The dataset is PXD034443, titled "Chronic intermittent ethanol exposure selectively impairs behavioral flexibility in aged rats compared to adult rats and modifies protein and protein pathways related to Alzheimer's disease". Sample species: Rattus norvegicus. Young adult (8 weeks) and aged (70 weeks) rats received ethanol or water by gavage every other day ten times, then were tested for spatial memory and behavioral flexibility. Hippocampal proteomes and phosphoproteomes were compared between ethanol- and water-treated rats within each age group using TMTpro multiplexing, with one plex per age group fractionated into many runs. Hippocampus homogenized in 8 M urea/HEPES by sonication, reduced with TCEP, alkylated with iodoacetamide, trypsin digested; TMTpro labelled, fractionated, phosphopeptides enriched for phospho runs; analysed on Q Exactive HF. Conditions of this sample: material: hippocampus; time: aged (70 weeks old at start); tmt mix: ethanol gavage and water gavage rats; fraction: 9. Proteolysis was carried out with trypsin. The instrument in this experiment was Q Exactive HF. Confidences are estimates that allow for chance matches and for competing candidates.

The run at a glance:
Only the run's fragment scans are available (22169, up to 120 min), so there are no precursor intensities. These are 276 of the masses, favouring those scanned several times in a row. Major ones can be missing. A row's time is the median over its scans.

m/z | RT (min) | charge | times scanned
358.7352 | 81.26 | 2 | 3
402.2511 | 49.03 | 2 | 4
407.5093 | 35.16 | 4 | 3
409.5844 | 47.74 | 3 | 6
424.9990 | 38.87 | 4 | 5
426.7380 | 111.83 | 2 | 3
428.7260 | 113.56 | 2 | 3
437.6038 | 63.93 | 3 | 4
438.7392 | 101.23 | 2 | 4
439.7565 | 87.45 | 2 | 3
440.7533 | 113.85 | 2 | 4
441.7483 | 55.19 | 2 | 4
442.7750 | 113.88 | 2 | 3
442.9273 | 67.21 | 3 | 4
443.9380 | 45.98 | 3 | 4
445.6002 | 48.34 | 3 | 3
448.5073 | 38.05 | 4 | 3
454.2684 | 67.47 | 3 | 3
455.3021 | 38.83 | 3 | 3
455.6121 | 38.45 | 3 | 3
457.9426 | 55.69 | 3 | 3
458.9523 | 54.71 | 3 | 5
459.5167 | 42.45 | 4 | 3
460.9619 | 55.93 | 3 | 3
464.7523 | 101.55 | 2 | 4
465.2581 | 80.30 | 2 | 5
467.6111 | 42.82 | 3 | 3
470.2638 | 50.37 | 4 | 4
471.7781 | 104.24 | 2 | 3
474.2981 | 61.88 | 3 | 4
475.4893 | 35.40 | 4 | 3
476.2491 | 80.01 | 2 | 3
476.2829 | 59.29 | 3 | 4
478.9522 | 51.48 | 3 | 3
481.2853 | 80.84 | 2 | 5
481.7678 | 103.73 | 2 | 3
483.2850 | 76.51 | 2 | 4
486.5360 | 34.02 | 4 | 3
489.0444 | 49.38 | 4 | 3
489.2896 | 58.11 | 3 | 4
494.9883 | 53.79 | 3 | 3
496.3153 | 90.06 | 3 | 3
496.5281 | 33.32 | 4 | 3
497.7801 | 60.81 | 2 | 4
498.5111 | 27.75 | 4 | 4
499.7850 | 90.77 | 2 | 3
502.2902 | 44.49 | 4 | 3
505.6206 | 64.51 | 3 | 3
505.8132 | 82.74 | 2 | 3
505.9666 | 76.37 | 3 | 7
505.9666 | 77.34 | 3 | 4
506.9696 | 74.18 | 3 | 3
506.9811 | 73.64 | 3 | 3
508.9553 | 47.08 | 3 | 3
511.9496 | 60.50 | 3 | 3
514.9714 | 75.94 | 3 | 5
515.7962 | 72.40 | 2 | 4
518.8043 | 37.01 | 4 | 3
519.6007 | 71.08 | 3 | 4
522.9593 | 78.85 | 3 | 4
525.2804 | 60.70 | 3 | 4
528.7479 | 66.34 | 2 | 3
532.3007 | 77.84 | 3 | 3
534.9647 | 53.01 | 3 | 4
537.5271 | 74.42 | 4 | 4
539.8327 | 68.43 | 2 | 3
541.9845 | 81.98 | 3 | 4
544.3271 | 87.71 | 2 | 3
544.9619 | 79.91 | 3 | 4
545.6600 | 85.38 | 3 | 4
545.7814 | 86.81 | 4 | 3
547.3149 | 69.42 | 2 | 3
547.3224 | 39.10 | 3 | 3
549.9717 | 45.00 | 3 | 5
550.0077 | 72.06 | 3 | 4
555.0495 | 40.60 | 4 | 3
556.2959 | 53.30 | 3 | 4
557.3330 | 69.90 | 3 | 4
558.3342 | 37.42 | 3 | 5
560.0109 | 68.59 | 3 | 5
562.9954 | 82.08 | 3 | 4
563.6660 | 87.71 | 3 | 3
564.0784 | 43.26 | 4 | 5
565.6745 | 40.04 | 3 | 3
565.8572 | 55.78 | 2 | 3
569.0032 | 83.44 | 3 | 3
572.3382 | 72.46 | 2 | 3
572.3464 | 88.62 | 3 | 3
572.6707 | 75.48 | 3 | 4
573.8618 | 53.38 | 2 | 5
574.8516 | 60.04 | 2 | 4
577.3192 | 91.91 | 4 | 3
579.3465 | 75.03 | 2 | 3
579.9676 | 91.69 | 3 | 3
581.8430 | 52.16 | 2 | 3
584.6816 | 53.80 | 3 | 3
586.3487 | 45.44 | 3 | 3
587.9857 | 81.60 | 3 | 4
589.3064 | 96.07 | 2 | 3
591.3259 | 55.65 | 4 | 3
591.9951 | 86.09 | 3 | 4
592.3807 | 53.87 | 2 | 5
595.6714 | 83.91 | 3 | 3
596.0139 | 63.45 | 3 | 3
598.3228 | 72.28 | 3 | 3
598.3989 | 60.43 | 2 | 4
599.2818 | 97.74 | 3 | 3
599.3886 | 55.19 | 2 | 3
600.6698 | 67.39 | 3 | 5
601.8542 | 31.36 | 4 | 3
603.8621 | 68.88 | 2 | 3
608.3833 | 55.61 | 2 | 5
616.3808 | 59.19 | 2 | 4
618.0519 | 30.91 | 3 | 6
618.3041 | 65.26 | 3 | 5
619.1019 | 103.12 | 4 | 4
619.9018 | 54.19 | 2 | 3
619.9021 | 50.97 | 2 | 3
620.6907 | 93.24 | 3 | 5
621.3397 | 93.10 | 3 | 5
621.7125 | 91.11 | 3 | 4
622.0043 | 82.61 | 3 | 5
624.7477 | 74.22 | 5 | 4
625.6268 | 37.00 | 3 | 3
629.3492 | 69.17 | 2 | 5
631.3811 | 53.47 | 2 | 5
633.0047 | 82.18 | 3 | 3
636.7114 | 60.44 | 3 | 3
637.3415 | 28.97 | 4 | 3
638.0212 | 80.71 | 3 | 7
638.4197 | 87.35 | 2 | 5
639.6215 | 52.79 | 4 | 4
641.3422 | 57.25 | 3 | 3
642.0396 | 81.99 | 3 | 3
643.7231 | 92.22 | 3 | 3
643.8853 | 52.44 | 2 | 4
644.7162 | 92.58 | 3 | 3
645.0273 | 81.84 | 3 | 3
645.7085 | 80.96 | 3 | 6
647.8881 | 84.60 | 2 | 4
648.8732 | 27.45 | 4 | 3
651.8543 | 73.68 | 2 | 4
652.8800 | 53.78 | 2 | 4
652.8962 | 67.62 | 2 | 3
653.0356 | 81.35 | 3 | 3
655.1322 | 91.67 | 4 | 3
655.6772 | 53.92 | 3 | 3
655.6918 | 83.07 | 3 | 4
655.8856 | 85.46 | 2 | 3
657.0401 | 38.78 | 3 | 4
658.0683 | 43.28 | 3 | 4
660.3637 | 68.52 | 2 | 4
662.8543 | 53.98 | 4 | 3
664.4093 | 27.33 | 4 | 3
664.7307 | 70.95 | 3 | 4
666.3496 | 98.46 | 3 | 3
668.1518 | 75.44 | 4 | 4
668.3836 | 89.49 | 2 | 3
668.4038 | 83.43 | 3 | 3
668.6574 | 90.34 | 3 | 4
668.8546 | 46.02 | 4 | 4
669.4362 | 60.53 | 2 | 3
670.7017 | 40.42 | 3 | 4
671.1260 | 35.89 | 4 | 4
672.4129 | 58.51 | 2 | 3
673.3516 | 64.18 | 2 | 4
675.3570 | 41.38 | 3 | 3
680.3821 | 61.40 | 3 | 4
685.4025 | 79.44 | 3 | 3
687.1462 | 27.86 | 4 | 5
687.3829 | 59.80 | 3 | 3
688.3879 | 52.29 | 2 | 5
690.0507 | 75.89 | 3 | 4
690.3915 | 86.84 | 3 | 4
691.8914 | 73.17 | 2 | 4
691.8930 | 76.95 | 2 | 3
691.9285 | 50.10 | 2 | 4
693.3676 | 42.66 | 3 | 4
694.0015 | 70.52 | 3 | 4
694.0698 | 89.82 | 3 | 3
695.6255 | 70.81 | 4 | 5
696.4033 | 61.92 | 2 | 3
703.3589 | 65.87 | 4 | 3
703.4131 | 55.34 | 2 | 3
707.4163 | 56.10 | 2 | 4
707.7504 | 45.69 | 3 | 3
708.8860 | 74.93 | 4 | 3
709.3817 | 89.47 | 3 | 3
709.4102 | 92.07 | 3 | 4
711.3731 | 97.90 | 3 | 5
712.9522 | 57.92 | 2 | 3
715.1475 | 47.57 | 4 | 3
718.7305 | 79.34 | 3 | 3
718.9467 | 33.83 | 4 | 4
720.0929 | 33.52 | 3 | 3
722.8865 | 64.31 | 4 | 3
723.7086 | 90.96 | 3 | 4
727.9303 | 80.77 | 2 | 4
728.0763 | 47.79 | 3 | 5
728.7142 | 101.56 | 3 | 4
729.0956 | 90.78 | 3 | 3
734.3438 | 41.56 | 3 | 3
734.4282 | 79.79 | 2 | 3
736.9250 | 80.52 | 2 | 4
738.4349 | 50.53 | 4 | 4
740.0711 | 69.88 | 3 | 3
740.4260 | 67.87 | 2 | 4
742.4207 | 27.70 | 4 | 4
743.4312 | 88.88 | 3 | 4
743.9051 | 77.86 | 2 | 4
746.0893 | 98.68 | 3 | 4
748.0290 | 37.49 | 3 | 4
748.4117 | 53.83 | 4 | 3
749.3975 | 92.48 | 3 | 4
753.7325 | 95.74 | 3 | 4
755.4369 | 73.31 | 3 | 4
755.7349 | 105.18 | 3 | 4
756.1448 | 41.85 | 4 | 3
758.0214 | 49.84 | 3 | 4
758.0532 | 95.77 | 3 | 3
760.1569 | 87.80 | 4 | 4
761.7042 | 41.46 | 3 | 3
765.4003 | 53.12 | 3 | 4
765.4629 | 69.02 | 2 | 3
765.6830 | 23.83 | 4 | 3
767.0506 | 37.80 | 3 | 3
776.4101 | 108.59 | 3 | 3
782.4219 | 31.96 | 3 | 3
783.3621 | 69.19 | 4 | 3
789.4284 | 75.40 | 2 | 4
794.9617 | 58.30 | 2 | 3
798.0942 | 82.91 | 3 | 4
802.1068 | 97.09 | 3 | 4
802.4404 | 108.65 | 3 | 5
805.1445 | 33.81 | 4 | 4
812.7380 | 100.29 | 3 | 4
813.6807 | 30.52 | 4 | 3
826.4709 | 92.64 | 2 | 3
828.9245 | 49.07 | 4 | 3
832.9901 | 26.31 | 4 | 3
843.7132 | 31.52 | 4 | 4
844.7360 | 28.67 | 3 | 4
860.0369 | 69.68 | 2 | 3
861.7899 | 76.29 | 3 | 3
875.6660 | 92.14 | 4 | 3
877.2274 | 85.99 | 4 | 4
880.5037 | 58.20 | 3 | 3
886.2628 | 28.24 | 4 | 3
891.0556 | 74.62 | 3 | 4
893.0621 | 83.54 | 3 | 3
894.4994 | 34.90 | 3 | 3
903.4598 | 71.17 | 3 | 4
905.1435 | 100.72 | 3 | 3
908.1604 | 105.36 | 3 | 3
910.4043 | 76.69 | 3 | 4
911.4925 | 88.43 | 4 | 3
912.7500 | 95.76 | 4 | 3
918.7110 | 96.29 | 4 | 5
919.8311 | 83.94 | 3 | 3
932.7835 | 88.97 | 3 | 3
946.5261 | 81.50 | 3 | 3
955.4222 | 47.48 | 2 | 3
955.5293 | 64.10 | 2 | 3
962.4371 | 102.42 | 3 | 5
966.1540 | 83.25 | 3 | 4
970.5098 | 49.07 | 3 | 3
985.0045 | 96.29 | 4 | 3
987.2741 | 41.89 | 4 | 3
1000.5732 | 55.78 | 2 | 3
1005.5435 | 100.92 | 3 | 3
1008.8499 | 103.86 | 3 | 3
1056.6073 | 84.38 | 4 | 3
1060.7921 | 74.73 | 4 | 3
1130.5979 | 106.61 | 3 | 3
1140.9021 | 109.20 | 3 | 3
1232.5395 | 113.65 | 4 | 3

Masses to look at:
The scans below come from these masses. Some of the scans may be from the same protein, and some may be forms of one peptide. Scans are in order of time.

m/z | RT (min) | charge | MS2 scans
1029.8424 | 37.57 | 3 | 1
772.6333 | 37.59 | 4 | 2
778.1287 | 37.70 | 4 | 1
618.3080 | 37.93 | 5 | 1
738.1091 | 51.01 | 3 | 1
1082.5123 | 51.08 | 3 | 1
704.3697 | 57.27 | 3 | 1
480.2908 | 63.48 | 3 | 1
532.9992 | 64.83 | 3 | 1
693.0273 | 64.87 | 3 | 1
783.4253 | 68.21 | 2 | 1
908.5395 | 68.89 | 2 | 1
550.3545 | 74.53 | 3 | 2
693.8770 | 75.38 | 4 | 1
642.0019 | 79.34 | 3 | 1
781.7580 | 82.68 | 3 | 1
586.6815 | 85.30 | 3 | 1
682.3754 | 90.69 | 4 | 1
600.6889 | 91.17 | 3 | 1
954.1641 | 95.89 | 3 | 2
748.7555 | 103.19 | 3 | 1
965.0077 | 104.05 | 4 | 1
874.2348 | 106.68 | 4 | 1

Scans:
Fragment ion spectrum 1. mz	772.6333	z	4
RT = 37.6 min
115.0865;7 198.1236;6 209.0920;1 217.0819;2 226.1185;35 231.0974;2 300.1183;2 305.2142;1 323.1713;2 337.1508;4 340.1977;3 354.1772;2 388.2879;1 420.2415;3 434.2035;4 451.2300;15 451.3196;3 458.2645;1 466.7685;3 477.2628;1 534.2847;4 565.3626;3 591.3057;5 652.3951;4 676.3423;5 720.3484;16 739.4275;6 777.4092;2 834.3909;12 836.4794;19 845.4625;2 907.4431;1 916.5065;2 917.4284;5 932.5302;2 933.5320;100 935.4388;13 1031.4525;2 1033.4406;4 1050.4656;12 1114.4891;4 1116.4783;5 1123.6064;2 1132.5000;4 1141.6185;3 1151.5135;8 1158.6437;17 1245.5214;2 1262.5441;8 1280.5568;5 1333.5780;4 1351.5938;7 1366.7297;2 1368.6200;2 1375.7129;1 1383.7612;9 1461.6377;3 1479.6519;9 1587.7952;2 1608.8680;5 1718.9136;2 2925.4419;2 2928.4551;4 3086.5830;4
Marked peaks: 451.32 y1 +K(tmtpro) | 565.36 y2 +N | 652.40 y3 +S | 739.43 y4 +S | 836.48 y5 +P | 933.53 y6 +P | 1158.64 y8 +PQ | 1383.76 y10 +PQ | 1608.87 y12 +PQ | 420.24 b1 +(tmtpro)-D | 477.26 b2 +G | 534.28 b3 +G | 591.31 b4 +G | 720.35 b5 +E | 834.39 b6 +N | 935.44 b7 +T | 1050.47 b8 +D | 1151.51 b9 +T | 1280.56 b10 +E | 1351.59 b11 +A | 1479.65 b12 +Q | 916.51 y6-NH3 | 458.26 y6-H2O++ | 1141.62 y8-NH3 | 1366.73 y10-NH3 | 1718.91 y13-H2O | 917.43 b7-H2O | 1033.44 b8-NH3 | 1262.54 b10-H2O | 1333.58 b11-H2O | 1461.64 b12-H2O | 907.44 a7 | 198.12 int. QP-CO | 217.08 int. TD | 226.12 int. QP | 231.10 int. TE | 323.17 int. PQP | 354.18 int. QPQ | 451.23 int. QPQP | 676.34 int. PQPQPQ | 305.21 intact tag
Rank 1: (tmtpro)-DGGGENTDTEAQPQPQPQPPSSNK(tmtpro)
How sure: 99%
Other candidates: nothing close
From: Serine/threonine-protein phosphatase 2A 56 kDa regulatory subunit (Ppp2r5d, A0A8I6A6K6)

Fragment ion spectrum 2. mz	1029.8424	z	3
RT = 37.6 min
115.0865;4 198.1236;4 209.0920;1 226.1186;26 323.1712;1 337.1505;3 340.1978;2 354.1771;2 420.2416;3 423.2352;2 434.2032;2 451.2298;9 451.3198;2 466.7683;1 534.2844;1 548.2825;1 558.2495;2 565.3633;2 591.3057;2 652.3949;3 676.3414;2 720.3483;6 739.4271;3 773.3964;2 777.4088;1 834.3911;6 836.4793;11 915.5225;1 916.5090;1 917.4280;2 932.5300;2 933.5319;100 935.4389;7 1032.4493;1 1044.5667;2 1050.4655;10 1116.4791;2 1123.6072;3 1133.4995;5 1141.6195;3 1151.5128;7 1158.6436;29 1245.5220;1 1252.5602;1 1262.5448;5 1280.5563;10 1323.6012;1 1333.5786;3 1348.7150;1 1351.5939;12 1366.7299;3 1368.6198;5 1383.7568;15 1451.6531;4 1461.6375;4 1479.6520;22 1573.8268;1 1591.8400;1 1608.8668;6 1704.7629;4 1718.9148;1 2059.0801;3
Same neutral mass as scan 1, in a different charge state and at about the same time. Shared peaks include scan 1's y2, y3, y4, y5, y6, y8, y10 and y12.
Marked peaks: 451.32 y1 +K(tmtpro) | 565.36 y2 +N | 652.39 y3 +S | 739.43 y4 +S | 836.48 y5 +P | 933.53 y6 +P | 1158.64 y8 +PQ | 1383.76 y10 +PQ | 1608.87 y12 +PQ | 420.24 b1 +(tmtpro)-D | 534.28 b3 +GG | 591.31 b4 +G | 720.35 b5 +E | 834.39 b6 +N | 935.44 b7 +T | 1050.47 b8 +D | 1151.51 b9 +T | 1280.56 b10 +E | 1351.59 b11 +A | 1479.65 b12 +Q | 1704.76 b14 +PQ | 915.52 y6-H2O | 916.51 y6-NH3 | 1044.57 y7-NH3 | 1141.62 y8-NH3 | 1366.73 y10-NH3 | 1591.84 y12-NH3 | 1718.91 y13-H2O | 917.43 b7-H2O | 1032.45 b8-H2O | 1133.50 b9-H2O | 1262.54 b10-H2O | 1333.58 b11-H2O | 1461.64 b12-H2O | 1252.56 a10 | 1323.60 a11 | 1451.65 a12 | 198.12 int. QP-CO | 226.12 int. QP | 323.17 int. PQP | 354.18 int. QPQ | 451.23 int. QPQP | 548.28 int. PQPQP | 676.34 int. PQPQPQ
Rank 1: (tmtpro)-DGGGENTDTEAQPQPQPQPPSSNK(tmtpro)
How sure: 99%
Other candidates: nothing close
From: Serine/threonine-protein phosphatase 2A 56 kDa regulatory subunit (Ppp2r5d, A0A8I6A6K6)

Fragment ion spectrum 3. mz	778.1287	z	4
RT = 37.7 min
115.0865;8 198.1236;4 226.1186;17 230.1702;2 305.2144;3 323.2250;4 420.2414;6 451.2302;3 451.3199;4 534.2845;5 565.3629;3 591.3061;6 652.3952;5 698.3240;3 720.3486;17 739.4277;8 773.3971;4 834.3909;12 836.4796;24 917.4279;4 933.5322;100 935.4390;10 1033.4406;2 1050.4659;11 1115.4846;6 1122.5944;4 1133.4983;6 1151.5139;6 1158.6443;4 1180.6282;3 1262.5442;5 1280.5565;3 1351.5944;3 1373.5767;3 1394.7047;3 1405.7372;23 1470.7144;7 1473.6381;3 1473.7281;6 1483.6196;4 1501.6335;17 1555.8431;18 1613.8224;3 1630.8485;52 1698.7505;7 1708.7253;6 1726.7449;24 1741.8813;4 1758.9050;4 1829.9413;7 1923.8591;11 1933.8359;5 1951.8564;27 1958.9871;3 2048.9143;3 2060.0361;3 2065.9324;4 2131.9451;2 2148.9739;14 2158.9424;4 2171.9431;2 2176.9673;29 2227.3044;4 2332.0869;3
Marked peaks: -
Rank 1: unknown

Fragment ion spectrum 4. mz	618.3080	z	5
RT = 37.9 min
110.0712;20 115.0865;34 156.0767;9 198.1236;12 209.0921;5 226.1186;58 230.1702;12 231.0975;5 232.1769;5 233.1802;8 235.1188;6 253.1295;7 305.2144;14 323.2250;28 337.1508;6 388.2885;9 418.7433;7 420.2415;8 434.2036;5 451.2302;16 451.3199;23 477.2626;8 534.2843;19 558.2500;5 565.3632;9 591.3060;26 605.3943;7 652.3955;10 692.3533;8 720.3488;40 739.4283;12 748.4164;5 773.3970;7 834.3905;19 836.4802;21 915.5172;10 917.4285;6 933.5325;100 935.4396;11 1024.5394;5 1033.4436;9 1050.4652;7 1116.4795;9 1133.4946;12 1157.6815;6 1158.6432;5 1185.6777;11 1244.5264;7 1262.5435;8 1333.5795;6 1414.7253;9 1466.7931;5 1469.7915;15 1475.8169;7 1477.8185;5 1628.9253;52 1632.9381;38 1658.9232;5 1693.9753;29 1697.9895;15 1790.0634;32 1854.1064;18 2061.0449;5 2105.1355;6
The same neutral mass as scan 1, at another charge and at about the same time. Recurring here: scan 1's b8, y1, y2, y3, y4, y5, y6 and y8.
Marked peaks: 451.32 y1 +K(tmtpro) | 565.36 y2 +N | 652.40 y3 +S | 739.43 y4 +S | 836.48 y5 +P | 418.74 y5++ | 933.53 y6 +P | 1158.64 y8 +PQ | 420.24 b1 +(tmtpro)-D | 477.26 b2 +G | 534.28 b3 +G | 591.31 b4 +G | 720.35 b5 +E | 834.39 b6 +N | 935.44 b7 +T | 1050.47 b8 +D | 915.52 y6-H2O | 917.43 b7-H2O | 1033.44 b8-NH3 | 1133.49 b9-H2O | 1262.54 b10-H2O | 1333.58 b11-H2O | 692.35 a5 | 451.23 int. QPQP | 305.21 intact tag
Rank 1: (tmtpro)-DGGGENTDTEAQPQPQPQPPSSNK(tmtpro)
How sure: 99%
Other candidates: nothing close
From: Serine/threonine-protein phosphatase 2A 56 kDa regulatory subunit (Ppp2r5d, A0A8I6A6K6)

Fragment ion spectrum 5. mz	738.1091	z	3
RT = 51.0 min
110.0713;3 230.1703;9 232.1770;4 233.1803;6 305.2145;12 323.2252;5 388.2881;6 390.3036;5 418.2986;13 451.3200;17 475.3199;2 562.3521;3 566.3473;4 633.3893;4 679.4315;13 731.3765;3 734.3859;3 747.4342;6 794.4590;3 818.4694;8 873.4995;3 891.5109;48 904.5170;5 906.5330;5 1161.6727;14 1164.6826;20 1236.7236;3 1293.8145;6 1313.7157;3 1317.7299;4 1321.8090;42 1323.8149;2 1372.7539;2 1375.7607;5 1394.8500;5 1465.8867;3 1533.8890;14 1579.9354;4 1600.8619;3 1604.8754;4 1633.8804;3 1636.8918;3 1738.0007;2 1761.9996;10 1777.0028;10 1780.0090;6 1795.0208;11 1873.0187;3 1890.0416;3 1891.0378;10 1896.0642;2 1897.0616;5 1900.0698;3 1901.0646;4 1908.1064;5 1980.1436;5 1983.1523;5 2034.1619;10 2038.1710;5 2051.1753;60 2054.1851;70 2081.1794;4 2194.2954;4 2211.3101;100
Marked peaks: 451.32 y1 +K(tmtpro) | 566.35 y2 +D | 679.43 y3 +L | 794.46 y4 +D | 891.51 y5 +P | 1323.81 y6 +K(tmtpro) | 1394.85 y7 +A | 1465.89 y8 +A | 1579.94 y9 +N | 1738.00 y11 +SA | 1795.02 y12 +G | 418.30 b1 +(tmtpro)-I | 475.32 b2 +G | 562.35 b3 +S | 633.39 b4 +A | 747.43 b5 +N | 818.47 b6 +A | 1321.81 b8 +AK(tmtpro) | 1533.89 b10 +PD | 1762.00 b12 +LD | 873.50 y5-H2O | 1777.00 y12-H2O | 390.30 a1 | 1293.81 a8 | 305.21 intact tag
Rank 1: (tmtpro)-IGSANAAK(tmtpro)PDLDK(tmtpro)
How sure: 99%
Other candidates: nothing close
From: Mitochondrial import receptor subunit TOM70 (Tomm70, Q75Q39)

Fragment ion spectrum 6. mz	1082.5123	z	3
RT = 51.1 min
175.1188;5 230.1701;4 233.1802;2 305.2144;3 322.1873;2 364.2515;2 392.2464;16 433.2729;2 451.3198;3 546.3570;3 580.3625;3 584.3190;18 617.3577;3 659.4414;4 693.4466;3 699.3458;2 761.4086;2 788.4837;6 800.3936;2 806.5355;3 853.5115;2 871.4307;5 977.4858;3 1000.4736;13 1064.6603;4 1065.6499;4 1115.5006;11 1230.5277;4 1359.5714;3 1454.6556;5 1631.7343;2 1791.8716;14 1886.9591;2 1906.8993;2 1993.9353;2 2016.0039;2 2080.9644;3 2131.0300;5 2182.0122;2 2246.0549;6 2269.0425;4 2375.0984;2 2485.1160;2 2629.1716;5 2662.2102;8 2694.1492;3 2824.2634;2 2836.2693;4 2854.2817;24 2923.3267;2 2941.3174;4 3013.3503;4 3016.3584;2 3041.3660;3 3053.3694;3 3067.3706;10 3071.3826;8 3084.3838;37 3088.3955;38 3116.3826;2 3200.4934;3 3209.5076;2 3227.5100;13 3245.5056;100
Marked peaks: 175.12 y1 +R | 322.19 y2 +F | 584.32 y4 +YV | 699.35 y5 +D | 800.39 y6 +T | 871.43 y7 +A | 1000.47 y8 +E | 1115.50 y9 +D | 1230.53 y10 +D | 1359.57 y11 +E | 1791.87 y12 +K(tmtpro) | 1906.90 y13 +D | 1993.94 y14 +S | 2080.96 y15 +S | 2182.01 y16 +T | 2269.04 y17 +S | 2485.12 y19 +SE | 2629.17 y21 +GS | 2854.28 y23 +PQ | 392.25 b1 +(tmtpro)-S | 617.36 b3 +PQ | 761.41 b5 +GS | 977.49 b7 +SE | 1454.66 b12 | 1886.96 b13 +K(tmtpro) | 2016.00 b14 +E | 2131.03 b15 +D | 2246.05 b16 +D | 2375.10 b17 +E | 2662.21 b20 +ATD | 2836.27 y23-H2O | 364.25 a1 | 3245.51 parent | 305.21 intact tag
Rank 1: (tmtpro)-SPQGSSESTSSDK(tmtpro)EDDEATDYVFR
How sure: 99%
Other candidates: nothing close
From: Small G protein signaling modulator 1 (Sgsm1, A0A8I6A6E1)

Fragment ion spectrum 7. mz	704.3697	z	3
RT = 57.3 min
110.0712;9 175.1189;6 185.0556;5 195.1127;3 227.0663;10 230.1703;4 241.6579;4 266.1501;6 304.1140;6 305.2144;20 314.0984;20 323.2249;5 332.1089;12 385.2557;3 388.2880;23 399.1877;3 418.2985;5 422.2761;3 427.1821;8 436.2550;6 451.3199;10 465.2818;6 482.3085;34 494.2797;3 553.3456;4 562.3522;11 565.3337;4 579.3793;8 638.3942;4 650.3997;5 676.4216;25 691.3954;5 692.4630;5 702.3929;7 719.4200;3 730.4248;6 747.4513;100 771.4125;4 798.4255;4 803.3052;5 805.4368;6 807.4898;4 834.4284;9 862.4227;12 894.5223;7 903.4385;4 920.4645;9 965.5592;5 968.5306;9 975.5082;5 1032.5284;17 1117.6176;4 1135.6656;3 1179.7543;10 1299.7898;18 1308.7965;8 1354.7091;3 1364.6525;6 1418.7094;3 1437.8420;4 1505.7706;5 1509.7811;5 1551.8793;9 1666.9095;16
Marked peaks: 175.12 y1 +R | 385.26 y3 +PL | 482.31 y4 +P | 241.66 y4++ | 553.35 y5 +A | 650.40 y6 +P | 747.45 y7 +P | 1179.75 y8 +K(tmtpro) | 1308.80 y9 +E | 1437.84 y10 +E | 719.42 y10++ | 1551.88 y11 +N | 1666.91 y12 +D | 332.11 b3 +(ac)-SDS | 803.31 b7 | 1364.65 b9 +EK(tmtpro) | 465.28 y4-NH3 | 730.42 y7-NH3 | 227.07 b2-H2O | 314.10 b3-H2O | 427.18 b4-H2O | 304.11 a3 | 195.11 int. PP | 266.15 int. PPA | 562.35 int. EK(tmtpro) | 691.40 int. EEK(tmtpro) | 805.44 int. NEEK(tmtpro) | 305.21 intact tag
Rank 1: (ac)-SDSLDNEEK(tmtpro)PPAPPLR
How sure: 99%
Other candidates: nothing close
From: Serine/threonine-protein kinase PAK 3 (Pak3, Q62829)
Another precursor seems to contribute: (tmtpro)-IM(ox)HC(cam)LGLASDIQK(tmtpro), charge 3, m/z 704.06; its peaks: 451.32 y1 | 565.33 b2 | 579.38 y2 | 692.46 y3 | 702.39 b3 | 807.49 y4 | 862.42 b4 | 894.52 y5 | 965.56 y6 | 975.51 b5 | 1032.53 b6 | 1135.67 y8 | 1418.71 b10

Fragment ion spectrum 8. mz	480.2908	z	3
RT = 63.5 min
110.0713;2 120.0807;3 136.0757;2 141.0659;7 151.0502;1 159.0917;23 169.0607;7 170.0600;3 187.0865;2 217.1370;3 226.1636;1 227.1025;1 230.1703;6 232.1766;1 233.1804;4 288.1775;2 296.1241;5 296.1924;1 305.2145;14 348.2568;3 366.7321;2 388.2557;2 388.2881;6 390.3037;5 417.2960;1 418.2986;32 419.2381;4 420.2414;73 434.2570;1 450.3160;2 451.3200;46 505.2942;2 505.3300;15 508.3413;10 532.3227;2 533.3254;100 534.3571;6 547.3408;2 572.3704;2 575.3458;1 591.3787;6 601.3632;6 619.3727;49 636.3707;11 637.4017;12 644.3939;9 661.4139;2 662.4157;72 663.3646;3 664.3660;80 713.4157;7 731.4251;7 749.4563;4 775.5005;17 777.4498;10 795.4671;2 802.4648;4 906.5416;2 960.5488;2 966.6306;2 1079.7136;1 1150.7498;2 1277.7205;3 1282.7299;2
Marked peaks: 451.32 y1 +K(tmtpro) | 226.16 y1++ | 637.40 y2 +W | 795.47 y4 +SA | 418.30 b1 +(tmtpro)-L | 644.39 b3 +PE | 731.43 b4 +S | 802.46 b5 +A | 713.42 b4-H2O | 390.30 a1 | 159.09 imm(W) | 305.21 intact tag
Rank 1: (tmtpro)-LPESAWK(tmtpro)
How sure: 98%
Other candidates: nothing close
From: Growth differentiation factor 1 (Cers1, Q1HL14)

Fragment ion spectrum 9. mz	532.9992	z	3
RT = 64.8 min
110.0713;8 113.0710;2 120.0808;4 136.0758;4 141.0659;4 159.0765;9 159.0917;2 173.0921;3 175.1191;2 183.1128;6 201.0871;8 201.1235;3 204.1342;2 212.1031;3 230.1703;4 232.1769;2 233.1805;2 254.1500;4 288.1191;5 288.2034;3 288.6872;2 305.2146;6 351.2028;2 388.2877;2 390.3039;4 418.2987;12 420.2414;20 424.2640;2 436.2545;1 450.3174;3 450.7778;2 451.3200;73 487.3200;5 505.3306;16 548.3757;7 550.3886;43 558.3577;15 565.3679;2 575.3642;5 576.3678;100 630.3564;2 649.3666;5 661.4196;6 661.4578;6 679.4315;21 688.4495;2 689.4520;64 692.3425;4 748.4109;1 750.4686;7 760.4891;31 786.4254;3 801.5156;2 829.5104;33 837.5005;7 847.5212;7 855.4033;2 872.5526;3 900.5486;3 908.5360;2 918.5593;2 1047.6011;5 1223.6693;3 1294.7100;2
Marked peaks: 451.32 y1 +K(tmtpro) | 550.39 y2 +V | 679.43 y3 +E | 750.47 y4 +A | 837.50 y5 +S | 908.54 y6 +A | 418.30 b1 +(tmtpro)-I | 505.33 b2 +S | 576.37 b3 +A | 689.45 b4 +I | 760.49 b5 +A | 847.52 b6 +S | 918.56 b7 +A | 1047.60 b8 +E | 661.42 y3-H2O | 487.32 b2-H2O | 558.36 b3-H2O | 829.51 b6-H2O | 900.55 b7-H2O | 390.30 a1 | 548.38 a3 | 661.46 a4 | 141.07 int. SA-H2O | 159.08 int. SA | 173.09 int. AE-CO | 201.09 int. AE | 288.12 int. SAE | 305.21 intact tag
Rank 1: (tmtpro)-ISAIASAEVK(tmtpro)
How sure: 99%
Other candidates: nothing close
From: Ras GTPase-activating protein 3 (Rasa3, Q9QYJ2)

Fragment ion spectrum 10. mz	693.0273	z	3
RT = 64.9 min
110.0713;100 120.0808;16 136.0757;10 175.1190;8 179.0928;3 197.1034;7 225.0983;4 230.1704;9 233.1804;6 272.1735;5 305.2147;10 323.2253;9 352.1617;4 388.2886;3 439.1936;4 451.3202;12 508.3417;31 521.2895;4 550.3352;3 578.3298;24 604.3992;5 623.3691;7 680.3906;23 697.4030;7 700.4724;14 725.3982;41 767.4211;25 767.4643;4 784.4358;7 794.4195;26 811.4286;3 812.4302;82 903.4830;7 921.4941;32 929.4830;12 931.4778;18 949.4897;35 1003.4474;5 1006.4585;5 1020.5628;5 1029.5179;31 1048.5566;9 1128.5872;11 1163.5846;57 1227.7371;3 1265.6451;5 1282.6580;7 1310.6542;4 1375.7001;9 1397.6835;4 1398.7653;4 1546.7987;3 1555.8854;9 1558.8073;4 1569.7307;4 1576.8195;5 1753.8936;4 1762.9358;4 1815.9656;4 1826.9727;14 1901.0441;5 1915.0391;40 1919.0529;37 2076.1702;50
Marked peaks: 451.32 y1 +K(tmtpro) | 508.34 y2 +G | 623.37 y3 +D | 680.39 y4 +G | 767.42 y5 +S | 1029.52 y7 +DF | 1128.59 y8 +V | 1265.65 y9 +H | 578.33 b2 +(tmtpro)-C(cam)L | 725.40 b3 +F | 812.43 b4 +S | 949.49 b5 +H | 1048.56 b6 +V | 1163.58 b7 +D | 1310.65 b8 +F | 1397.68 b9 +S | 1569.73 b11 +GD | 794.42 b4-H2O | 931.48 b5-H2O | 550.34 a2 | 697.40 a3 | 784.44 a4 | 921.49 a5 | 1020.56 a6 | 1282.66 a8 | 197.10 int. SH-CO | 225.10 int. SH | 352.16 int. HVD | 439.19 int. SHVD | 110.07 imm(H) | 120.08 imm(F) | 305.21 intact tag
Rank 1: (tmtpro)-C(cam)LFSHVDFSGDGK(tmtpro)
How sure: 99%
Other candidates: nothing close
From: CCR4-NOT transcription complex, subunit 1 (Cnot1, G3V7M0)

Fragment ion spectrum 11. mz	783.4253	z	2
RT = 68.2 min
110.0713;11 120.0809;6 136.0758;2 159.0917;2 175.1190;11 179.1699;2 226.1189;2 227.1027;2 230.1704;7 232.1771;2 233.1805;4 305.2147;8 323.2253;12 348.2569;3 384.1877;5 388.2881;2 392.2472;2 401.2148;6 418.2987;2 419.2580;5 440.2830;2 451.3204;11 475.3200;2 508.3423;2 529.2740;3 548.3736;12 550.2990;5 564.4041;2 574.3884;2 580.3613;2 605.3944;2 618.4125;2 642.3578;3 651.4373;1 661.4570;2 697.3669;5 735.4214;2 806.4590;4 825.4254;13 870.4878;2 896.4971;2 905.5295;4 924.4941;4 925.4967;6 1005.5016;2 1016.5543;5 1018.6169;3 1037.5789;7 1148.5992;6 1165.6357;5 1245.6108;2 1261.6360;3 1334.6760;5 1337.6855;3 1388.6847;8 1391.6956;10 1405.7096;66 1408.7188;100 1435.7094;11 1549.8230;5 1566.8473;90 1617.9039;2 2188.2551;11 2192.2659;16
Marked peaks: 175.12 y1 +R | 401.21 y3 +PE | 529.27 y4 +Q | 642.36 y5 +I | 1016.55 y8 +FQV | 419.26 b1 +(tmtpro)-N | 550.30 b2 +M | 697.37 b3 +F | 825.43 b4 +Q | 924.49 b5 +V | 1037.58 b6 +I | 1165.64 b7 +Q | 384.19 y3-NH3 | 896.50 a5 | 120.08 imm(F) | 305.21 intact tag
Rank 1: (tmtpro)-NMFQVIQPER
How sure: 99%
Other candidates: nothing close
From: Ras GTPase-activating protein 3 (Rasa3, Q9QYJ2)

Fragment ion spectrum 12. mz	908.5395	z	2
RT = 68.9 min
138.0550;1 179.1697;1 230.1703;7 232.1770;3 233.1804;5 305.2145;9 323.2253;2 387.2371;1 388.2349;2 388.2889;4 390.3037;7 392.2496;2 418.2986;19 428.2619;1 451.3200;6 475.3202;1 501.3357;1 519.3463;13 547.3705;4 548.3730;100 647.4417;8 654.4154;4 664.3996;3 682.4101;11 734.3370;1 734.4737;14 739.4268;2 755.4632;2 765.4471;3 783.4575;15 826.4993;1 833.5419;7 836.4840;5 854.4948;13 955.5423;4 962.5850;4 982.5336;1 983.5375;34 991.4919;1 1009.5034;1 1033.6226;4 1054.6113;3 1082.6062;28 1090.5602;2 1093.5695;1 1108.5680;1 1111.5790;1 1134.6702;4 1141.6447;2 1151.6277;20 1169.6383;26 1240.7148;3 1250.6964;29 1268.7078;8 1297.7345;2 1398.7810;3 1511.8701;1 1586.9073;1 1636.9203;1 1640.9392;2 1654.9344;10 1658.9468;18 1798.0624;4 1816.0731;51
Marked peaks: 451.32 y1 +K(tmtpro) | 548.37 y2 +P | 647.44 y3 +V | 734.47 y4 +S | 833.54 y5 +V | 962.59 y6 +E | 1033.62 y7 +A | 1134.67 y8 +T | 1297.73 y9 +Y | 1398.78 y10 +T | 418.30 b1 +(tmtpro)-L | 519.35 b2 +T | 682.41 b3 +Y | 783.46 b4 +T | 854.49 b5 +A | 983.54 b6 +E | 1082.61 b7 +V | 1169.64 b8 +S | 1268.71 b9 +V | 501.34 b2-H2O | 664.40 b3-H2O | 765.45 b4-H2O | 836.48 b5-H2O | 1151.63 b8-H2O | 1250.70 b9-H2O | 390.30 a1 | 654.42 a3 | 755.46 a4 | 826.50 a5 | 955.54 a6 | 1054.61 a7 | 1141.64 a8 | 1240.71 a9 | 1816.07 parent | 305.21 intact tag
Rank 1: (tmtpro)-LTYTAEVSVPK(tmtpro)
How sure: 99%
Other candidates: nothing close
From: Leukotriene A-4 hydrolase (Lta4h, P30349)

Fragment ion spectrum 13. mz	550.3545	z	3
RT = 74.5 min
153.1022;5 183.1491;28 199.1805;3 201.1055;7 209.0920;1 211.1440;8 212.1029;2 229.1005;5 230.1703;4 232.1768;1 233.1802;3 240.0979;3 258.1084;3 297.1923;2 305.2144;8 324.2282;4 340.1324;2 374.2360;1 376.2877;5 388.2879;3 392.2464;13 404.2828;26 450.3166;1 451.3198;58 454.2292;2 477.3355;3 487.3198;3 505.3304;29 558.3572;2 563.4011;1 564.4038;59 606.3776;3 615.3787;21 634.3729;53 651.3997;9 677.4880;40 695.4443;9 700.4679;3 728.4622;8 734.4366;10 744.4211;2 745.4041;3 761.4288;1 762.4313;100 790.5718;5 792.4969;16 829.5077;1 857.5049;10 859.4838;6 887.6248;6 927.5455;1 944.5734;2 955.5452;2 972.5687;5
Marked peaks: 451.32 y1 +K(tmtpro) | 564.40 y2 +L | 677.49 y3 +L | 790.57 y4 +I | 887.62 y5 +P | 392.25 b1 +(tmtpro)-S | 505.33 b2 +I | 634.37 b3 +E | 762.43 b4 +Q | 859.48 b5 +P | 972.57 b6 +I | 487.32 b2-H2O | 744.42 b4-H2O | 745.40 b4-NH3 | 955.55 b6-NH3 | 477.34 a2 | 606.38 a3 | 734.44 a4 | 944.57 a6 | 183.15 int. PI-CO | 211.14 int. PI | 240.10 int. EQ-H2O | 258.11 int. EQ | 324.23 int. PIL | 305.21 intact tag
Rank 1: (tmtpro)-SIEQPILLK(tmtpro)
How sure: 99%
Other candidates: nothing close
From: Ras GTPase-activating protein 3 (Rasa3, Q9QYJ2)

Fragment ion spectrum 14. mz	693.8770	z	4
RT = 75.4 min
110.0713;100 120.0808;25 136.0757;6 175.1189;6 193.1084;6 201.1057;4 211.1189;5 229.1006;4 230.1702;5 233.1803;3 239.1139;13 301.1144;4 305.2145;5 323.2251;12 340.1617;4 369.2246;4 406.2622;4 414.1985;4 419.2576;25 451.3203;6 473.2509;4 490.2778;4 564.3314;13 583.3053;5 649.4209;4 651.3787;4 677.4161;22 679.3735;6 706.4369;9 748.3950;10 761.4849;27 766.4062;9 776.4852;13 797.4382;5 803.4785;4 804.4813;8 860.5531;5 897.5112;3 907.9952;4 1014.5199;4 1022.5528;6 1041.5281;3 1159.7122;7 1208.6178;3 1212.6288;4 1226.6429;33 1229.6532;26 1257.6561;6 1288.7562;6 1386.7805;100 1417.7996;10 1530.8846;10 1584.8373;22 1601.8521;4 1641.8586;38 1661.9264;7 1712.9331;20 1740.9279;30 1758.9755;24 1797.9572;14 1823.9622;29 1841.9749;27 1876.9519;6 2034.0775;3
Marked peaks: 175.12 y1 +R | 369.22 y3 +PP | 1159.71 y8 | 1288.76 y9 +E | 1417.80 y10 +E | 1530.88 y11 +L | 1661.93 y12 +M | 1758.98 y13 +P | 419.26 b1 +(tmtpro)-N | 679.37 b3 +PY | 766.41 b4 +S | 1014.52 b6 +FT | 748.40 b4-H2O | 651.38 a3 | 120.08 imm(F) | 136.08 imm(Y) | 305.21 intact tag
Rank 1: (tmtpro)-NPYSFTPMLEEGTLSK(tmtpro)PPR
How sure: 99%
Other candidates: nothing close
From: Pyridine nucleotide-disulfide oxidoreductase domain-containing protein 2 (Pyroxd2, Q68FT3)

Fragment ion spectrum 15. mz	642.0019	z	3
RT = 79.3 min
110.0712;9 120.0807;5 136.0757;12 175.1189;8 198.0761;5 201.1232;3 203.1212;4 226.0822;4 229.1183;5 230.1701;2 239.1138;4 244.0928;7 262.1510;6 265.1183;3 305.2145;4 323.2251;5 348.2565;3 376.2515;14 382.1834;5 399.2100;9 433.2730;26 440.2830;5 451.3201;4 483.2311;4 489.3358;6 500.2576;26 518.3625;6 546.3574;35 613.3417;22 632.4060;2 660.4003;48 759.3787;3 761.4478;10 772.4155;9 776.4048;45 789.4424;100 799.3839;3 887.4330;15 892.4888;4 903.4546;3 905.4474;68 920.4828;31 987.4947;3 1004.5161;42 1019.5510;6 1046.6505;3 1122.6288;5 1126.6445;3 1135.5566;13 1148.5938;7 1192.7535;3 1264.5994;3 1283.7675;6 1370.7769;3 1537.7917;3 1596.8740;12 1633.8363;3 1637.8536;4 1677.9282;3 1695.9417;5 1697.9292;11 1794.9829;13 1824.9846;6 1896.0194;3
Marked peaks: 175.12 y1 +R | 262.15 y2 +S | 399.21 y3 +H | 500.26 y4 +T | 613.34 y5 +I | 776.40 y6 +Y | 905.45 y7 +E | 1004.52 y8 +V | 1135.56 y9 +M | 1264.60 y10 +E | 376.25 b1 +(tmtpro)-A | 433.27 b2 +G | 546.36 b3 +L | 660.40 b4 +N | 789.44 b5 +E | 920.48 b6 +M | 1019.55 b7 +V | 1148.59 b8 +E | 382.18 y3-NH3 | 483.23 y4-NH3 | 759.38 y6-NH3 | 887.43 y7-H2O | 987.49 y8-NH3 | 772.42 b5-NH3 | 903.45 b6-NH3 | 348.26 a1 | 518.36 a3 | 632.41 a4 | 761.45 a5 | 892.49 a6 | 201.12 int. VE-CO | 226.08 int. NE-H2O | 229.12 int. VE | 239.11 int. TH | 244.09 int. NE | 110.07 imm(H) | 136.08 imm(Y) | 305.21 intact tag
Rank 1: (tmtpro)-AGLNEMVEYITHSR
How sure: 99%
Other candidates: nothing close
From: Serine/threonine-protein phosphatase 2A 56 kDa regulatory subunit (Ppp2r5d, A0A8I6A6K6)

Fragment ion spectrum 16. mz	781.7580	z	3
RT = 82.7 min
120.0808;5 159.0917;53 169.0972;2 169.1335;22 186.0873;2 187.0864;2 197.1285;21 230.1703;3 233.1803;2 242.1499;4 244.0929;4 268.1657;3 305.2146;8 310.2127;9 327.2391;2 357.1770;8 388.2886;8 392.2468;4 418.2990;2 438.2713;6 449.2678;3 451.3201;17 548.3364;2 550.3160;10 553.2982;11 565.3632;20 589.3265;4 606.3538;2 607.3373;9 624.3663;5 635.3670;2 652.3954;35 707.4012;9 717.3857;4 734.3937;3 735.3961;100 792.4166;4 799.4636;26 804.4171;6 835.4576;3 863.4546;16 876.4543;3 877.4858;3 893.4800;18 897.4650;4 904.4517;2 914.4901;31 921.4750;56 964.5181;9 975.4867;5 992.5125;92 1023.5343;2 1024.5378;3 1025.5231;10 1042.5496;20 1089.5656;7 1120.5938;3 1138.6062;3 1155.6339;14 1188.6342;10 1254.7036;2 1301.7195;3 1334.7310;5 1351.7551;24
Marked peaks: 451.32 y1 +K(tmtpro) | 565.36 y2 +N | 652.40 y3 +S | 799.46 y4 +F | 914.49 y5 +D | 1042.55 y6 +Q | 1155.63 y7 +L | 1254.70 y8 +V | 1351.76 y9 +P | 392.25 b1 +(tmtpro)-S | 449.27 b2 +G | 550.32 b3 +T | 607.34 b4 +G | 735.40 b5 +Q | 921.48 b6 +W | 992.51 b7 +A | 1089.57 b8 +P | 1188.63 b9 +V | 1301.72 b10 +L | 548.34 y2-NH3 | 635.37 y3-NH3 | 1024.54 y6-H2O | 1025.52 y6-NH3 | 1138.61 y7-NH3 | 1334.73 y9-NH3 | 589.33 b4-H2O | 717.39 b5-H2O | 904.45 b6-NH3 | 975.49 b7-NH3 | 707.40 a5 | 893.48 a6 | 964.52 a7 | 169.10 int. AP | 169.13 int. PV-CO | 186.09 int. GQ | 197.13 int. PV | 242.15 int. LQ | 244.09 int. QD | 268.17 int. APV | 310.21 int. PVL | 357.18 int. LQD | 438.27 int. PVLQ | 553.30 int. PVLQD | 120.08 imm(F) | 159.09 imm(W) | 305.21 intact tag
Rank 1: (tmtpro)-SGTGQWAPVLQDFSNK(tmtpro)
How sure: 99%
Other candidates: nothing close
From: Integrin alpha FG-GAP repeat containing 1 (Itfg1, A6KDC8)

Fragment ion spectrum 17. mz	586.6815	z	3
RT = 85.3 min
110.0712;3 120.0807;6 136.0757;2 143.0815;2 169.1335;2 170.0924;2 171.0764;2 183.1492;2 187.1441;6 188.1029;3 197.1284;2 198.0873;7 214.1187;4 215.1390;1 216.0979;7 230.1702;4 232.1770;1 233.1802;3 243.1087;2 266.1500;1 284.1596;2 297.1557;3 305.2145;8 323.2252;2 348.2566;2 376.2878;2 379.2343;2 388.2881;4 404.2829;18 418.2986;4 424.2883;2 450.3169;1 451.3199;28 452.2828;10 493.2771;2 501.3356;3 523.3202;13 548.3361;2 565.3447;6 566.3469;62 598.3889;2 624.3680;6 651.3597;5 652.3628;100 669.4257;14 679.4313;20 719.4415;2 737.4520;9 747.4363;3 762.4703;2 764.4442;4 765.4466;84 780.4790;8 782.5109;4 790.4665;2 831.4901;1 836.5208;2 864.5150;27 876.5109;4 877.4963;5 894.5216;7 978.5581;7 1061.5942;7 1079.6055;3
Marked peaks: 451.32 y1 +K(tmtpro) | 566.35 y2 +D | 679.43 y3 +L | 780.48 y4 +T | 894.52 y5 +N | 452.28 b1 +(tmtpro)-F | 523.32 b2 +A | 652.36 b3 +E | 765.45 b4 +I | 864.52 b5 +V | 978.56 b6 +N | 1079.61 b7 +T | 548.34 y2-H2O | 762.47 y4-H2O | 876.51 y5-H2O | 877.50 y5-NH3 | 747.44 b4-H2O | 1061.59 b7-H2O | 424.29 a1 | 624.37 a3 | 737.45 a4 | 836.52 a5 | 187.14 int. TL-CO | 188.10 int. NT-CO | 197.13 int. TL-H2O | 198.09 int. NT-H2O | 214.12 int. VN | 215.14 int. TL | 216.10 int. NT | 120.08 imm(F) | 305.21 intact tag
Rank 1: (tmtpro)-FAEIVNTLDK(tmtpro)
How sure: 99%
Other candidates: nothing close
From: Ephrin type-B receptor 1 (Ephb1, P09759)

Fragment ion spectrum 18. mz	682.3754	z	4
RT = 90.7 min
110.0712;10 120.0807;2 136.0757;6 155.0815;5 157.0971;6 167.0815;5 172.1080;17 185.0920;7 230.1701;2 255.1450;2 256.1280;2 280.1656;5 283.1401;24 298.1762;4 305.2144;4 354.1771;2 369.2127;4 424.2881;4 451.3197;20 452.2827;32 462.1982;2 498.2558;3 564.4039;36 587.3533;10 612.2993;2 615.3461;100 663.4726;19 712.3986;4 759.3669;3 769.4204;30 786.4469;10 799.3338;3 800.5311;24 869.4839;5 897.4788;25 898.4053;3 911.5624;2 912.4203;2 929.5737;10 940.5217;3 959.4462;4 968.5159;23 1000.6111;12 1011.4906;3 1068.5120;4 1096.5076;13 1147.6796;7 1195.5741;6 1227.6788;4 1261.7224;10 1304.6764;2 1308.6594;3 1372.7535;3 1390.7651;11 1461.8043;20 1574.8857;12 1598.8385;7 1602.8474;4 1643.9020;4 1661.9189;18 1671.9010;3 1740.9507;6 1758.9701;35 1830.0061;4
Marked peaks: 451.32 y1 +K(tmtpro) | 564.40 y2 +L | 663.47 y3 +V | 800.53 y4 +H | 929.57 y5 +E | 1000.61 y6 +A | 1147.68 y7 +F | 1261.72 y8 +N | 1390.77 y9 +E | 1461.80 y10 +A | 1574.89 y11 +L | 1661.92 y12 +S | 1758.97 y13 +P | 1830.01 y14 +A | 452.28 b1 +(tmtpro)-F | 615.35 b2 +Y | 712.40 b3 +P | 769.42 b4 +G | 897.48 b5 +Q | 968.52 b6 +A | 911.56 y5-H2O | 1372.75 y9-H2O | 1643.90 y12-H2O | 1740.95 y13-H2O | 424.29 a1 | 587.35 a2 | 869.48 a5 | 940.52 a6 | 155.08 int. PG | 157.10 int. PS-CO | 167.08 int. PS-H2O | 185.09 int. PS | 256.13 int. APS | 280.17 int. PSL-H2O | 283.14 int. PGQ | 298.18 int. PSL | 354.18 int. PGQA | 369.21 int. APSL | 462.20 int. AENF | 498.26 int. PSLAE | 612.30 int. PSLAEN | 110.07 imm(H) | 120.08 imm(F) | 136.08 imm(Y) | 305.21 intact tag
Rank 1: (tmtpro)-FYPGQAPSLAENFAEHVLK(tmtpro)
How sure: 99%
Other candidates: nothing close
From: Mitochondrial chaperone BCS1 (Bcs1l, A6JVV4)

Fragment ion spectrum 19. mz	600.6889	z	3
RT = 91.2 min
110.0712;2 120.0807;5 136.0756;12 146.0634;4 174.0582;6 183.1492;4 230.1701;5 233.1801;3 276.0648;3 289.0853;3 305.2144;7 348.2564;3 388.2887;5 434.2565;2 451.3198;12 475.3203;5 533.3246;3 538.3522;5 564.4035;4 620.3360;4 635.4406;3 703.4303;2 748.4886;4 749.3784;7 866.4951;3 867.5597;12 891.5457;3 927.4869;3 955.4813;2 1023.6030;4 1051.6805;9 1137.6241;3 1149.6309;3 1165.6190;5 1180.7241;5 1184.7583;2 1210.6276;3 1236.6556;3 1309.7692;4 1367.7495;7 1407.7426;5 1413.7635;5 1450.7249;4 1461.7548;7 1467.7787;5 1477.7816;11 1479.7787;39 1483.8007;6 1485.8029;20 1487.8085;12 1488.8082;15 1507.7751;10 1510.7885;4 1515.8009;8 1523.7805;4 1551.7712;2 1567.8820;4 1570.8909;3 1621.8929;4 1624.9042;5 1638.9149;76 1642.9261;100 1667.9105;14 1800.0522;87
Marked peaks: -
Rank 1: not identified

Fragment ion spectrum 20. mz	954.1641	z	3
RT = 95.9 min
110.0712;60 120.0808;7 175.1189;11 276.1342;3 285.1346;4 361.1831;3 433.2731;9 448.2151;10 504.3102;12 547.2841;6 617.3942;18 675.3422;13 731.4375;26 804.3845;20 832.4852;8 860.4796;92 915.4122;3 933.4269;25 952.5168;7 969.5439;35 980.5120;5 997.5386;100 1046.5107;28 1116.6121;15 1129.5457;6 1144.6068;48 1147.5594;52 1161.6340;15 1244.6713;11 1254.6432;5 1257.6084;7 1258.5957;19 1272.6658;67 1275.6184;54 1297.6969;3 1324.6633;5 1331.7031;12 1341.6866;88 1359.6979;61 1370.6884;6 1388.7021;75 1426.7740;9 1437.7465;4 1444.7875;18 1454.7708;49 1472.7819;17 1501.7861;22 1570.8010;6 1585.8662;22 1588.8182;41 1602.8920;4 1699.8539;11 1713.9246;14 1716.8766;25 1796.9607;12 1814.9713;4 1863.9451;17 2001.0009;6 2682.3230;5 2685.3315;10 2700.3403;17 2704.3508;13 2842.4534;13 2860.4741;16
Marked peaks: 175.12 y1 +R | 361.18 y3 +GE | 448.22 y4 +S | 547.28 y5 +V | 675.34 y6 +Q | 804.38 y7 +E | 933.43 y8 +E | 1046.51 y9 +L | 1147.56 y10 +T | 1275.62 y11 +Q | 1388.70 y12 +L | 1501.79 y13 +I | 1588.82 y14 +S | 1716.88 y15 +Q | 1863.95 y16 +F | 2001.00 y17 +H | 433.27 b1 +(tmtpro)-Q | 504.31 b2 +A | 617.39 b3 +L | 731.44 b4 +N | 860.48 b5 +E | 997.54 b6 +H | 1144.61 b7 +F | 1272.67 b8 +Q | 1359.70 b9 +S | 1472.78 b10 +I | 1585.87 b11 +L | 1713.92 b12 +Q | 1814.97 b13 +T | 915.41 y8-H2O | 1129.55 y10-H2O | 1257.61 y11-H2O | 1258.60 y11-NH3 | 1370.69 y12-H2O | 1570.80 y14-H2O | 1699.85 y15-NH3 | 980.51 b6-NH3 | 1341.69 b9-H2O | 1454.77 b10-H2O | 1796.96 b13-H2O | 832.49 a5 | 969.54 a6 | 1116.61 a7 | 1244.67 a8 | 1331.70 a9 | 1444.79 a10 | 2860.47 parent | 276.13 int. FQ | 285.13 int. HF | 110.07 imm(H) | 120.08 imm(F)
Rank 1: (tmtpro)-QALNEHFQSILQTLEEQVSGER
How sure: 99%
Other candidates: nothing close
From: Amyloid beta precursor like protein 1 (Aplp1, A6J9X4)

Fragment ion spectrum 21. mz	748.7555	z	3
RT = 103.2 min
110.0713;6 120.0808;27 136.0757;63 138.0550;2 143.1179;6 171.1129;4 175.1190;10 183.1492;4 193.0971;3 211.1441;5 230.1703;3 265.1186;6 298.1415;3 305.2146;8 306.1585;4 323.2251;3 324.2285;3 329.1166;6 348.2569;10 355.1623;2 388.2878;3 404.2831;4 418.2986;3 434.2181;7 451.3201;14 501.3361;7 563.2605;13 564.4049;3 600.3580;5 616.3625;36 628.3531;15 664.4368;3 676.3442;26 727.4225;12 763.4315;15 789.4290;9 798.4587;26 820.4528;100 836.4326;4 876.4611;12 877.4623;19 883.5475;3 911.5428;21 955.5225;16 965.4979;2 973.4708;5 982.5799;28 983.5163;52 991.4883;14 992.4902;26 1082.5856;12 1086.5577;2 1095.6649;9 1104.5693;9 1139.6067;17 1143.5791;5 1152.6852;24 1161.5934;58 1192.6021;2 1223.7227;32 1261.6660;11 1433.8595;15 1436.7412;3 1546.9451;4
Marked peaks: 329.12 y2 +M(ox)Y | 628.35 b2 +(tmtpro)-WH | 727.42 b3 +V | 798.46 b4 +A | 911.54 b5 +L | 982.58 b6 +A | 1095.66 b7 +I | 1152.69 b8 +G | 1223.72 b9 +A | 1433.86 b11 +PL | 1546.95 b12 +L | 265.12 y2-CH4SO | 600.36 a2 | 883.55 a5 | 324.23 int. PLL | 110.07 imm(H) | 136.08 imm(Y) | 305.21 intact tag
Rank 1: (tmtpro)-WHVALAIGAPLLLGAGAM(ox)Y
How sure: 99%
Other candidates: nothing close
From: Mitochondrial import receptor subunit TOM70 (Tomm70, Q75Q39)

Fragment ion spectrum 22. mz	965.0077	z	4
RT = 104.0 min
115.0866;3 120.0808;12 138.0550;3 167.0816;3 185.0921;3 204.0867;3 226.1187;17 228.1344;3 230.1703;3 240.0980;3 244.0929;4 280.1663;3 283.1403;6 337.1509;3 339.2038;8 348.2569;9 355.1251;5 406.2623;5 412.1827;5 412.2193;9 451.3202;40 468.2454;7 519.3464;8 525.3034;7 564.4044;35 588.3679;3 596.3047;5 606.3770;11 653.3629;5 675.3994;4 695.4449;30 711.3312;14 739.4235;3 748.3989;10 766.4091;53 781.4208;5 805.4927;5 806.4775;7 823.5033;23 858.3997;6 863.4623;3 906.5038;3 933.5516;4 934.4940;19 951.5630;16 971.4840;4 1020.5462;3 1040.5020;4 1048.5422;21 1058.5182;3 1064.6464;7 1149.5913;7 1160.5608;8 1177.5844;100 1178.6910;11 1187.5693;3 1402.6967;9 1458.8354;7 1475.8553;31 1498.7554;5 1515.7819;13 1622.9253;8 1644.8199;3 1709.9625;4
Marked peaks: 451.32 y1 +K(tmtpro) | 564.40 y2 +L | 695.44 y3 +M | 823.50 y4 +Q | 951.56 y5 +Q | 1064.65 y6 +L | 1178.69 y7 +N | 1475.86 y10 +PSI | 1622.93 y11 +F | 1709.96 y12 +S | 406.26 b1 +(tmtpro)-T | 519.35 b2 +L | 606.38 b3 +S | 766.41 b4 +C(cam) | 863.46 b5 +P | 934.49 b6 +A | 1048.54 b7 +N | 1177.58 b8 +E | 1402.70 b10 +PQ | 1515.78 b11 +I | 1644.82 b12 +E | 805.49 y4-H2O | 806.48 y4-NH3 | 1458.84 y10-NH3 | 588.37 b3-H2O | 748.40 b4-H2O | 1160.56 b8-NH3 | 1498.76 b11-NH3 | 906.50 a6 | 1020.55 a7 | 1149.59 a8 | 167.08 int. PS-H2O | 185.09 int. PS | 226.12 int. PQ | 228.13 int. IN | 244.09 int. NE | 283.14 int. PAN | 339.20 int. PQI | 412.18 int. PANE | 412.22 int. PSIN | 468.25 int. EPQI | 525.30 int. PSINL | 596.30 int. PQIEQ | 653.36 int. PSINLQ | 711.33 int. PQIEQD | 120.08 imm(F)
Rank 1: (tmtpro)-TLSC(cam)PANEPQIEQDFISFPSINLQQMLK(tmtpro)
How sure: 99%
Other candidates: nothing close
From: Protein O-glucosyltransferase 3 (Poglut3, Q566E5)

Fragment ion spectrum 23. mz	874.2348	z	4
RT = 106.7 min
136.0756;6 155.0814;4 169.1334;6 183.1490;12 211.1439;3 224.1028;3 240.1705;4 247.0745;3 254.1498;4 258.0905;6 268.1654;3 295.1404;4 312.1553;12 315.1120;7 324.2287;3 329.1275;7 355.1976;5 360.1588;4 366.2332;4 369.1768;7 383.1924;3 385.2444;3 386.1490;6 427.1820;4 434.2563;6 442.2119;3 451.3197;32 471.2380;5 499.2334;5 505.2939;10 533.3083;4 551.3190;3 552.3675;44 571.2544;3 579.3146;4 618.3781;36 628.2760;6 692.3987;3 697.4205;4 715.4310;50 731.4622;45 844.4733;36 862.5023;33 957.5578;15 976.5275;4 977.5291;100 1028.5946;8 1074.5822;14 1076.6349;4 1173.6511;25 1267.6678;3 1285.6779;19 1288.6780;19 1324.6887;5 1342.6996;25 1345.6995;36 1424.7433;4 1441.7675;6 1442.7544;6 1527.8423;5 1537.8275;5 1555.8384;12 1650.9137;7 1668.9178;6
Marked peaks: 451.32 y1 +K(tmtpro) | 552.37 y2 +T | 715.43 y3 +Y | 844.47 y4 +E | 957.56 y5 +L | 1028.59 y6 +A | 1285.68 y8 +PC(cam) | 1342.70 y9 +G | 1441.77 y10 +V | 434.26 b1 +(tmtpro)-E | 505.29 b2 +A | 618.38 b3 +L | 731.46 b4 +L | 862.50 b5 +M | 977.53 b6 +D | 1074.58 b7 +P | 1173.65 b8 +V | 1288.68 b9 +D | 1345.70 b10 +G | 1442.75 b11 +P | 1555.84 b12 +I | 1668.92 b13 +L | 697.42 y3-H2O | 1267.67 y8-H2O | 1324.69 y9-H2O | 1424.74 b11-H2O | 1537.83 b12-H2O | 1650.91 b13-H2O | 1527.84 a12 | 155.08 int. GP | 183.15 int. PI-CO | 211.14 int. PI | 247.07 int. MD | 254.15 int. VGP | 258.09 int. PC(cam) | 268.17 int. GPI | 312.16 int. DPV | 315.11 int. GPC(cam) | 324.23 int. PIL | 329.13 int. PC(cam)A | 360.16 int. LMD | 369.18 int. PVDG | 383.19 int. DGPI | 385.24 int. ILAS | 386.15 int. GPC(cam)A | 427.18 int. DPVD | 442.21 int. PC(cam)AL | 571.25 int. PC(cam)ALE | 579.31 int. PVDGPI | 136.08 imm(Y)
Rank 1: (tmtpro)-EALLMDPVDGPILASLLVGPC(cam)ALEYTK(tmtpro)
How sure: 99%
Other candidates: nothing close
From: Small G protein signaling modulator 1 (Sgsm1, A0A8I6A6E1)

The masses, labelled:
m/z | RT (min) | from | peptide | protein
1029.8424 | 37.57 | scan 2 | (tmtpro)-DGGGENTDTEAQPQPQPQPPSSNK(tmtpro) | Ppp2r5d
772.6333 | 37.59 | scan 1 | (tmtpro)-DGGGENTDTEAQPQPQPQPPSSNK(tmtpro) | Ppp2r5d
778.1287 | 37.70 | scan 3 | no label | -
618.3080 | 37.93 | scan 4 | (tmtpro)-DGGGENTDTEAQPQPQPQPPSSNK(tmtpro) | Ppp2r5d
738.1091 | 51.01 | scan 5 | (tmtpro)-IGSANAAK(tmtpro)PDLDK(tmtpro) | Tomm70
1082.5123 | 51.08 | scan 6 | (tmtpro)-SPQGSSESTSSDK(tmtpro)EDDEATDYVFR | Sgsm1
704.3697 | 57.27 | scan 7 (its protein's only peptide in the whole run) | (ac)-SDSLDNEEK(tmtpro)PPAPPLR | Pak3 (rests on one peptide)
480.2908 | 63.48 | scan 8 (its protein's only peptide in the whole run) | (tmtpro)-LPESAWK(tmtpro) | Cers1 (rests on one peptide)
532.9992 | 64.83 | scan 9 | (tmtpro)-ISAIASAEVK(tmtpro) | Rasa3
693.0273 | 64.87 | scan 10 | (tmtpro)-C(cam)LFSHVDFSGDGK(tmtpro) | Cnot1
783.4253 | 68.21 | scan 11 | (tmtpro)-NMFQVIQPER | Rasa3
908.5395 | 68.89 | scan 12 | (tmtpro)-LTYTAEVSVPK(tmtpro) | Lta4h
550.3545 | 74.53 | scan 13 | (tmtpro)-SIEQPILLK(tmtpro) | Rasa3
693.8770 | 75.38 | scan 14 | (tmtpro)-NPYSFTPMLEEGTLSK(tmtpro)PPR | Pyroxd2
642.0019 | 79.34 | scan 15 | (tmtpro)-AGLNEMVEYITHSR | Ppp2r5d
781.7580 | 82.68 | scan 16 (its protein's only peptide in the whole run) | (tmtpro)-SGTGQWAPVLQDFSNK(tmtpro) | Itfg1 (rests on one peptide)
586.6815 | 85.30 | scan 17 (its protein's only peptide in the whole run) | (tmtpro)-FAEIVNTLDK(tmtpro) | Ephb1 (rests on one peptide)
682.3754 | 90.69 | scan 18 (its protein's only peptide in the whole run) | (tmtpro)-FYPGQAPSLAENFAEHVLK(tmtpro) | Bcs1l (rests on one peptide)
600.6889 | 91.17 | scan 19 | no label | -
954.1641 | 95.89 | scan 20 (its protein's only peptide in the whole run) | (tmtpro)-QALNEHFQSILQTLEEQVSGER | Aplp1 (rests on one peptide)
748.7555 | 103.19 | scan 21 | (tmtpro)-WHVALAIGAPLLLGAGAM(ox)Y | Tomm70
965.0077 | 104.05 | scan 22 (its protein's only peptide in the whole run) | (tmtpro)-TLSC(cam)PANEPQIEQDFISFPSINLQQMLK(tmtpro) | Poglut3 (rests on one peptide)
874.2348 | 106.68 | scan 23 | (tmtpro)-EALLMDPVDGPILASLLVGPC(cam)ALEYTK(tmtpro) | Sgsm1

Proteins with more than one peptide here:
- Scans 1, 2, 4 and 15: 2 peptides of Serine/threonine-protein phosphatase 2A 56 kDa regulatory subunit (Ppp2r5d, A0A8I6A6K6). These scans cover residues 103-126 and 216-229 of its 671 residues.
- Scans 5 and 21: 2 peptides of Mitochondrial import receptor subunit TOM70 (Tomm70, Q75Q39). These scans cover residues 42-60 and 344-356 of its 610 residues.
- Scans 6 and 23: 2 peptides of Small G protein signaling modulator 1 (Sgsm1, A0A8I6A6E1). These scans cover residues 158-184 and 397-420 of its 1148 residues.
- Scans 9, 11 and 13: 3 peptides of Ras GTPase-activating protein 3 (Rasa3, Q9QYJ2). These scans cover residues 352-361, 571-579 and 644-653 of its 834 residues.